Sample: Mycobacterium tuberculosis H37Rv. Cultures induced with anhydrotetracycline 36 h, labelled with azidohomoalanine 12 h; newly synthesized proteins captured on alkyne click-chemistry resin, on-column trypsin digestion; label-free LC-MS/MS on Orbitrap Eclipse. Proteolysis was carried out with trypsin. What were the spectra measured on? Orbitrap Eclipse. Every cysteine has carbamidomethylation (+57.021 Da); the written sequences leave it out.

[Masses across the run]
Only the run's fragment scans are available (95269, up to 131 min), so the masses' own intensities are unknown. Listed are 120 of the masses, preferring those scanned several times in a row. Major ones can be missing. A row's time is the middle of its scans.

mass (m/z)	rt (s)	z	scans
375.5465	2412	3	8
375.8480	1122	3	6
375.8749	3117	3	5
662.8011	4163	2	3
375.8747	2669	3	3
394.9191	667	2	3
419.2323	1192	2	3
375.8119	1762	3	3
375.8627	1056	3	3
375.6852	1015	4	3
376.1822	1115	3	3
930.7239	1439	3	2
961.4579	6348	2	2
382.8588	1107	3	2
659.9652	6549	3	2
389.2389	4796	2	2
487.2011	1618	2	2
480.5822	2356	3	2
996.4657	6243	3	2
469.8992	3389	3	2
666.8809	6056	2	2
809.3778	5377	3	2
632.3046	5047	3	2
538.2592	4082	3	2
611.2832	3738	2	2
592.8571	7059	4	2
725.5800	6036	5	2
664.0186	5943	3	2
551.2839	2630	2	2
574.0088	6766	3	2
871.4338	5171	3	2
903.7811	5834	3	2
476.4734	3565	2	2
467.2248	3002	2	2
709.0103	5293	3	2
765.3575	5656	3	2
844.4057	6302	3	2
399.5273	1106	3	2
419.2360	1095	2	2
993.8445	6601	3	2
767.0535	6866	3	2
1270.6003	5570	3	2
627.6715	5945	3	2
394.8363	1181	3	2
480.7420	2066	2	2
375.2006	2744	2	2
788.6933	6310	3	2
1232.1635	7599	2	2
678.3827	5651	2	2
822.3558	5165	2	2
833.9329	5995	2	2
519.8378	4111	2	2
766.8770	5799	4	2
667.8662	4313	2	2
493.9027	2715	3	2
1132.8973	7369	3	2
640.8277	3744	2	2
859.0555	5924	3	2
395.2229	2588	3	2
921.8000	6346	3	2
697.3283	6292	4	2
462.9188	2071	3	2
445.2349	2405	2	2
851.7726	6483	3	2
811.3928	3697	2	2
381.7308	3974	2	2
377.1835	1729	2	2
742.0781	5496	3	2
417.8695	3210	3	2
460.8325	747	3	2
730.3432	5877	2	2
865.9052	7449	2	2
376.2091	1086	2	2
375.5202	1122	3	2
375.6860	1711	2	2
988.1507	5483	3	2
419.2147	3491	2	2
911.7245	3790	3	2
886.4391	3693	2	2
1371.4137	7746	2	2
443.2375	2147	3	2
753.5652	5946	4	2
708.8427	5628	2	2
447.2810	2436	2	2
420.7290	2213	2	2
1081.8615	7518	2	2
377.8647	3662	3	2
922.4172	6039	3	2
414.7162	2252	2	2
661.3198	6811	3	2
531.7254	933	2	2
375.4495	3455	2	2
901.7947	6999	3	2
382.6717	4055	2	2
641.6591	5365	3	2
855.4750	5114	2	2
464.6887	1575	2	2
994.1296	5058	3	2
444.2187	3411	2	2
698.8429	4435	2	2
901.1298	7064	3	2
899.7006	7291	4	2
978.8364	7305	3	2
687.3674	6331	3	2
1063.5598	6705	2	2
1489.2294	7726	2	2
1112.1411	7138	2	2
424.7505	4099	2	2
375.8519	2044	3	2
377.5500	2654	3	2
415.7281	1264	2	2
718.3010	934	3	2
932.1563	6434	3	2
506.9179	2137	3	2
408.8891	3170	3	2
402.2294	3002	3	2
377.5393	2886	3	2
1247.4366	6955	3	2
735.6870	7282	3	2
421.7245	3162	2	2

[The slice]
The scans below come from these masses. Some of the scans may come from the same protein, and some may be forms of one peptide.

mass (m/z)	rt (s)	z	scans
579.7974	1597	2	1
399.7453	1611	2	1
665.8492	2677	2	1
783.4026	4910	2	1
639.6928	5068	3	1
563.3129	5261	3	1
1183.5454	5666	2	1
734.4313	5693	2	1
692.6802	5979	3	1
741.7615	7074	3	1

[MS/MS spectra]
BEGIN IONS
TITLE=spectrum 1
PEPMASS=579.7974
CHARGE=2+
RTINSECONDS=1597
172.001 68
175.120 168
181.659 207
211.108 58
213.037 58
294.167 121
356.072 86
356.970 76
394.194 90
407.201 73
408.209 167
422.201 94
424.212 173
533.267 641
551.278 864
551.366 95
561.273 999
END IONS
Labelled peaks: no ion series assigned
Sequence: none found

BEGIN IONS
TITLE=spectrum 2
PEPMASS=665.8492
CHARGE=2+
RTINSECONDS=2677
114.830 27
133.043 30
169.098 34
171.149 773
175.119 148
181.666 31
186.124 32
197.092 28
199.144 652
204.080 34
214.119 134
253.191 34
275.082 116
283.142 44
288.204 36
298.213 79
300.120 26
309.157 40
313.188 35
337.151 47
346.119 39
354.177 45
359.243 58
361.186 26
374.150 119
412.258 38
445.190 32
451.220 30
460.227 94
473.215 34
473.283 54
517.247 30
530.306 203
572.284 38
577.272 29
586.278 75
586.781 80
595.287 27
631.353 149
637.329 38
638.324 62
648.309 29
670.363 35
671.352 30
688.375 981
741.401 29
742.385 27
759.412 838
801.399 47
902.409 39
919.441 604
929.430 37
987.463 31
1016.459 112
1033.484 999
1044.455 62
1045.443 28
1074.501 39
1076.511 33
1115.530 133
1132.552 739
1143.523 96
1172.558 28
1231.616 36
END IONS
Labelled peaks: 133.043: imm(C(cam)) | 171.149: a2 | 175.119: y1 | 186.124: int VN-CO | 199.144: b2 | 214.119: int VN | 275.082: int NC | 288.204: y2 | 298.213: b3 | 313.188: int VVN | 346.119: int NCA | 359.243: y3 | 374.150: int VNC | 412.258: b4 | 445.190: int VNCA | 451.220: y9-H2O++ | 460.227: y9++ | 473.215: int VVNC | 473.283: y4 | 517.247: y10++ | 530.306: y5 | 572.284: b5 | 631.353: y6 | 670.363: y7-H2O | 671.352: y7-NH3 | 688.375: y7 | 741.401: y8-H2O | 742.385: y8-NH3 | 759.412: y8 | 801.399: b8 | 902.409: y9-NH3 | 919.441: y9 | 1016.459: y10-NH3 | 1033.484: y10 | 1115.530: y11-NH3 | 1132.552: y11 | 1231.616: y12
Sequence: VVVNCAGTGNAIR (confidence 0.99)
From: Uncharacterized oxidoreductase Rv1144 (Rv1144, P9WGQ7)

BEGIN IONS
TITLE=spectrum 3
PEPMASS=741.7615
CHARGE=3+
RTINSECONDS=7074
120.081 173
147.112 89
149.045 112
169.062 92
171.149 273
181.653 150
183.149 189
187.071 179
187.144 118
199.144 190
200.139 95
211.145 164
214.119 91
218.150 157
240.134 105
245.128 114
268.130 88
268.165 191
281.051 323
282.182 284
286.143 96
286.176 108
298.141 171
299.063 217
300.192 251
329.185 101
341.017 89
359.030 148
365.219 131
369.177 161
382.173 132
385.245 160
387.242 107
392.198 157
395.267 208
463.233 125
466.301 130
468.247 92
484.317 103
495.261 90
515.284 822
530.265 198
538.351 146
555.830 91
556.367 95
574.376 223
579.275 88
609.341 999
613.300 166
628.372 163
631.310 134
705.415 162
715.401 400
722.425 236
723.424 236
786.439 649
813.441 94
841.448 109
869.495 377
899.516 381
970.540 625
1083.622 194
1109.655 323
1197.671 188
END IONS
Labelled peaks: 120.081: imm(F) | 147.112: y1 | 171.149: a2 | 199.144: b2 | 200.139: y2-H2O | 218.150: y2 | 268.165: int PGL | 282.182: b3-H2O | 286.176: int TIA | 298.141: int PAE | 300.192: b3 | 329.185: y3-H2O | 369.177: int PAEA | 385.245: int VTIA | 395.267: b4-H2O | 466.301: b5-H2O | 484.317: b5 | 515.284: y5 | 530.265: int PGLFD | 628.372: y6 | 631.310: int PGLFDT | 715.401: y7 | 786.439: y8 | 813.441: y16-NH3++ | 899.516: y9 | 1109.655: y11
Sequence: VVTIAPGLFDTPLLASLPAEAK (confidence 0.99)
From: Uncharacterized oxidoreductase Rv1144 (Rv1144, P9WGQ7)
Probably mixed in: EGVNLTFLPFFAK/2 at m/z 741.90, with 187.071: b2 | 286.143: b3 | 365.219: y3 | 609.341: y5 | 722.425: y6 | 869.495: y7 | 970.540: y8 | 1083.622: y9 | 1197.671: y10

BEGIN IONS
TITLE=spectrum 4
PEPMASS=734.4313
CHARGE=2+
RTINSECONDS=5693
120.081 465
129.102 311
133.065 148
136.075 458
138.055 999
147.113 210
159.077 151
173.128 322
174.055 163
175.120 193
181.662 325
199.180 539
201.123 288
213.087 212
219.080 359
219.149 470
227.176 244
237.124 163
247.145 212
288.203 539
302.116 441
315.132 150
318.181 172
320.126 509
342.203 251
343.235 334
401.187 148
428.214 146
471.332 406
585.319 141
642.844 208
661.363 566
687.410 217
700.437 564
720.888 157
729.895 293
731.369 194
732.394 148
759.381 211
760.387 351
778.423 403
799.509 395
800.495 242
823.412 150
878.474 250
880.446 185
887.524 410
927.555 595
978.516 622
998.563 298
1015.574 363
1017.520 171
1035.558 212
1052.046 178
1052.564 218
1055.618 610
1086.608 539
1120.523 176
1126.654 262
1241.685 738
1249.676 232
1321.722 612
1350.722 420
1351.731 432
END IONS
Labelled peaks: 175.120: y1 | 199.180: a2 | 227.176: b2 | 288.203: y2 | 315.132: int DAGA | 342.203: b3 | 700.437: y6 | 799.509: y7 | 927.555: y8 | 1055.618: y10 | 1126.654: y11 | 1241.685: y12
Sequence: LLDAGAQVVVVDLR (confidence 0.99)
From: Uncharacterized oxidoreductase Rv1144 (Rv1144, P9WGQ7)

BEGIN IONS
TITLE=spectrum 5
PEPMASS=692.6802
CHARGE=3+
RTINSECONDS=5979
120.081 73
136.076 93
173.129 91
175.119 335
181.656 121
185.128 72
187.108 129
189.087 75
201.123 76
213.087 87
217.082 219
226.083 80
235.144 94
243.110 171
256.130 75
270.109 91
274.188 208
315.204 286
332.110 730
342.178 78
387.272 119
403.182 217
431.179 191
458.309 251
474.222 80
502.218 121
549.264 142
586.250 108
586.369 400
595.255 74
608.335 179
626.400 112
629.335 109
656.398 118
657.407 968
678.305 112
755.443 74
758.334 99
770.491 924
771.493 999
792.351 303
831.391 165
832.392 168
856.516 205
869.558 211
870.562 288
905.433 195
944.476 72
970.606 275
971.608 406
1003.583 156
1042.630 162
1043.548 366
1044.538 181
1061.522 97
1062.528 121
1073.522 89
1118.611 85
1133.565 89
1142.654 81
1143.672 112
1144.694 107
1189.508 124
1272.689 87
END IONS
Labelled peaks: 136.076: imm(Y) | 175.119: y1 | 235.144: a2 | 549.264: y5 | 678.305: y6 | 792.351: y7 | 831.391: b7 | 832.392: b7 13C | 905.433: y8 | 944.476: b8 | 1061.522: y10 | 1062.528: y10 13C
Sequence: YVQDDPLLAGVLNESTADR (confidence 0.90)
From: Conserved protein (Rv2683, I6X540)
Probably mixed in: TDDVAGDGTTTATVLAQALVR/3 at m/z 692.36, with 217.082: b2 | 274.188: y2 | 332.110: b3 | 387.272: y3 | 431.179: b4 | 458.309: y4 | 502.218: b5 | 586.369: y5 | 657.407: y6 | 770.491: y7 | 869.558: y8 | 970.606: y9

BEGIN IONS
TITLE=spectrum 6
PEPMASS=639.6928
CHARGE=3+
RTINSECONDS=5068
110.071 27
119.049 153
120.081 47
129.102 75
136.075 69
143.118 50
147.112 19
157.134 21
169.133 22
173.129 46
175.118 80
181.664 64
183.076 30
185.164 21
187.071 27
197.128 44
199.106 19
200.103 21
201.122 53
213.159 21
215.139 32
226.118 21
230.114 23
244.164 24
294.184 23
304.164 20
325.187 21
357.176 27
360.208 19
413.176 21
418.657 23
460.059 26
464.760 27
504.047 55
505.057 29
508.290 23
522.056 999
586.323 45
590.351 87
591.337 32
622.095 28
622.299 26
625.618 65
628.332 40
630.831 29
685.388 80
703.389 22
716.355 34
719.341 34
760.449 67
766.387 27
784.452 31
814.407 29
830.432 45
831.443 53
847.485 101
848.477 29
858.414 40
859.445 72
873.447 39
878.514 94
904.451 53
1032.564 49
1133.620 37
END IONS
Labelled peaks: 129.102: y1-H2O | 147.112: y1 | 586.323: b6 | 590.351: y6 | 685.388: b7 | 760.449: y8 | 784.452: b8 | 847.485: y9 | 1032.564: y12 | 1133.620: y13
Sequence: TKDAVAVVTGGASGLGLATTK (confidence 0.90)
From: Uncharacterized oxidoreductase Rv1144 (Rv1144, P9WGQ7)

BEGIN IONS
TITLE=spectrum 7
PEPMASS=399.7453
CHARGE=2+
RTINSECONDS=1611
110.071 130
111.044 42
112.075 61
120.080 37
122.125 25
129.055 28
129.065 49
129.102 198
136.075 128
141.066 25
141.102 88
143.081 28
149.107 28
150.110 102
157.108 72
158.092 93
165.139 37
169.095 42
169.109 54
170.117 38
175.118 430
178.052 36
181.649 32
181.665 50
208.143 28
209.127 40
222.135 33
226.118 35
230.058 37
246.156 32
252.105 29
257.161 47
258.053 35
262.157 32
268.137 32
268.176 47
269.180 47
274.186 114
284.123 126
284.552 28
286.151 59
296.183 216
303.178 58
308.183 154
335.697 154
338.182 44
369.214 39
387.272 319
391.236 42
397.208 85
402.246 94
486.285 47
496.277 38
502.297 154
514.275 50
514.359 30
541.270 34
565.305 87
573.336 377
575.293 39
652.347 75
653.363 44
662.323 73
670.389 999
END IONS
Labelled peaks: 141.102: int PA-CO | 157.108: y1-H2O | 158.092: y1-NH3 | 169.095: int PA | 175.118: y1 | 208.143: b2-H2O | 209.127: b2-NH3 | 257.161: y2-NH3 | 274.186: y2 | 284.123: int PAD | 335.697: y6++ | 387.272: y3 | 391.236: parent-NH3++ | 397.208: int PADL | 496.277: int PADLV | 502.297: y4 | 573.336: y5 | 653.363: y6-NH3 | 670.389: y6
Sequence: KPADLVR (confidence 0.99)
From: Mycobacterial cidal antitoxin MbcA (mbcA, P9WLP7)

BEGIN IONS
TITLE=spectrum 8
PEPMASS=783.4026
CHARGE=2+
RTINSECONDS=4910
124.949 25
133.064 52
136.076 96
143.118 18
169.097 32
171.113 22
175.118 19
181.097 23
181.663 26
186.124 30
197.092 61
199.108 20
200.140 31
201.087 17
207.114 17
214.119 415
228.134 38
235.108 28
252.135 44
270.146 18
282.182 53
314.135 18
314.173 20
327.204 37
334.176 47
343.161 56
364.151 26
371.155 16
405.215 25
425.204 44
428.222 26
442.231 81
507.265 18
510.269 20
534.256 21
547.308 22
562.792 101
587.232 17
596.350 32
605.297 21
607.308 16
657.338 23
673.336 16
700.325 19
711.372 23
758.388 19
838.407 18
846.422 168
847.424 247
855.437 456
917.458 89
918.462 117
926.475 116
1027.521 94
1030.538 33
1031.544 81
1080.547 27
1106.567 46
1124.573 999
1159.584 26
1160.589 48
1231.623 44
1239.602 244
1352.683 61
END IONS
Labelled peaks: 136.076: imm(Y) | 169.097: int AP | 175.118: y1 | 181.097: int PT-H2O | 186.124: a2 | 197.092: b2-NH3 | 199.108: int PT | 200.140: int NI-CO | 214.119: b2 | 228.134: int NI | 252.135: int PTA-H2O | 270.146: int PTA | 314.135: int DPT | 327.204: b3 | 343.161: int NID | 425.204: b4-NH3 | 428.222: y7++ | 442.231: b4 | 510.269: y4 | 562.792: y10++ | 657.338: y5 | 711.372: b7 | 758.388: y6 | 838.407: y7-NH3 | 855.437: y7 | 926.475: y8 | 1027.521: y9 | 1106.567: y10-H2O | 1124.573: y10 | 1239.602: y11 | 1352.683: y12
Sequence: VNIDPTAPTFATYR (confidence 0.99)
From: Conserved protein (Rv2683, I6X540)
Probably mixed in: GIYAELAPSDASELK/2 at m/z 782.40, with 171.113: b2 | 334.176: b3 | 405.215: b4 | 534.256: b5 | 547.308: y5 | 846.422: y8 | 917.458: y9 | 1030.538: y10 | 1159.584: y11

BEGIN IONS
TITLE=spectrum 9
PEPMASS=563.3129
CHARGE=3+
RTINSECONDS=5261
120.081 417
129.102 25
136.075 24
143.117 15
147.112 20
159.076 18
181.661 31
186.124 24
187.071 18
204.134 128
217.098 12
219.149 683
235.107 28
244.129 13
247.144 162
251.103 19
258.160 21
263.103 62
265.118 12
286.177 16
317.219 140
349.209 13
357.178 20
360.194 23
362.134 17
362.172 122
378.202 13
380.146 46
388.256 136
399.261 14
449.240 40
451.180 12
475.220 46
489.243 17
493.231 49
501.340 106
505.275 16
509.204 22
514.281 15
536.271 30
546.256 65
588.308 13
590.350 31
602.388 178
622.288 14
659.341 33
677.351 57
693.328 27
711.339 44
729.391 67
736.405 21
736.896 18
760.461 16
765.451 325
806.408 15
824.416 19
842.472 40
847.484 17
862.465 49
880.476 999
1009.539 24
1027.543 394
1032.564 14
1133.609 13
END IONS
Against scan 6, the neutral mass is about 229.14 Da lighter. The peaks in common include that scan's y1, y6, y8, y9, y12 and y13. Moved by the same mass: scan 6's b6 to 357.178 (b4 here).
Labelled peaks: 129.102: y1-H2O | 147.112: y1 | 159.076: a2 | 187.071: b2 | 258.160: y5-H2O++ | 349.209: y3 | 357.178: b4 | 590.350: y6 | 760.461: y8 | 847.484: y9 | 1032.564: y12 | 1133.609: y13
Sequence: DAVAVVTGGASGLGLATTK (confidence 0.90)
From: Uncharacterized oxidoreductase Rv1144 (Rv1144, P9WGQ7)
Probably mixed in: VFDYTLAIGK/2 at m/z 563.81, with 204.134: y2 | 247.144: b2 | 317.219: y3 | 362.172: b3 | 388.256: y4 | 501.340: y5 | 602.388: y6 | 765.451: y7 | 880.476: y8 | 1027.543: y9

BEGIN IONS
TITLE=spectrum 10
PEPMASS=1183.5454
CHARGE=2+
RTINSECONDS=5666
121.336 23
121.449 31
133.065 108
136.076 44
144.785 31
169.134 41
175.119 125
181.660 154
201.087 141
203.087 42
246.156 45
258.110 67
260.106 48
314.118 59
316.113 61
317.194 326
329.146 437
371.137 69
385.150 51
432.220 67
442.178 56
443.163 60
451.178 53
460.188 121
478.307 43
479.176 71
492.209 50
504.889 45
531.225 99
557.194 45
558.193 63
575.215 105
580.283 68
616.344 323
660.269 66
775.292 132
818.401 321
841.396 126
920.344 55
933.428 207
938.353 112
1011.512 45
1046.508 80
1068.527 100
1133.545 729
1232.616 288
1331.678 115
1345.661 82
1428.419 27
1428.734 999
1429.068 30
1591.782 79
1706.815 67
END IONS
Labelled peaks: 136.076: imm(Y) | 175.119: y1 | 201.087: b2 | 246.156: y2 | 258.110: int EQ | 260.106: int QM | 316.113: int AED | 317.194: y3 | 329.146: b3 | 432.220: y4 | 442.178: b4-H2O | 443.163: b4-NH3 | 460.188: b4 | 479.176: int AEDY | 531.225: b5 | 616.344: y6 | 660.269: b6 | 775.292: b7 | 818.401: y8 | 920.344: b8-H2O | 933.428: y9 | 938.353: b8 | 1046.508: y10 | 1133.545: y11 | 1232.616: y12 | 1331.678: y13 | 1428.734: y14 | 1591.782: y15 | 1706.815: y16
Sequence: AEQMAEDYPVVSIDSDALDAAR (confidence 0.99)
From: Conserved protein (Rv2683, I6X540)

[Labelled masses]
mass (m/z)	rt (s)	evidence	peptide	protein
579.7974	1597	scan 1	not assigned	-
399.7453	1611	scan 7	KPADLVR	mbcA
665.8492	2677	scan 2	VVVNCAGTGNAIR	Rv1144
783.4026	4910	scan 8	VNIDPTAPTFATYR	Conserved protein (I6X540)
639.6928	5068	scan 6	TKDAVAVVTGGASGLGLATTK	Rv1144
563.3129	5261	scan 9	DAVAVVTGGASGLGLATTK	Rv1144
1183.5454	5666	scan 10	AEQMAEDYPVVSIDSDALDAAR	Conserved protein (I6X540)
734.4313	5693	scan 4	LLDAGAQVVVVDLR	Rv1144
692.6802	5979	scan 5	YVQDDPLLAGVLNESTADR	Conserved protein (I6X540)
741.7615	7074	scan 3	VVTIAPGLFDTPLLASLPAEAK	Rv1144

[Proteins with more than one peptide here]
- Scans 2, 3, 4, 6 and 9: 5 peptides of Uncharacterized oxidoreductase Rv1144 (Rv1144, P9WGQ7). These scans cover residues 3-23, 25-38, 78-90 and 181-202 of its 250 residues.
- Scans 5, 8 and 10: 3 peptides of Conserved protein (Rv2683, I6X540). These scans cover residues 3-16, 21-42 and 78-96 of its 165 residues.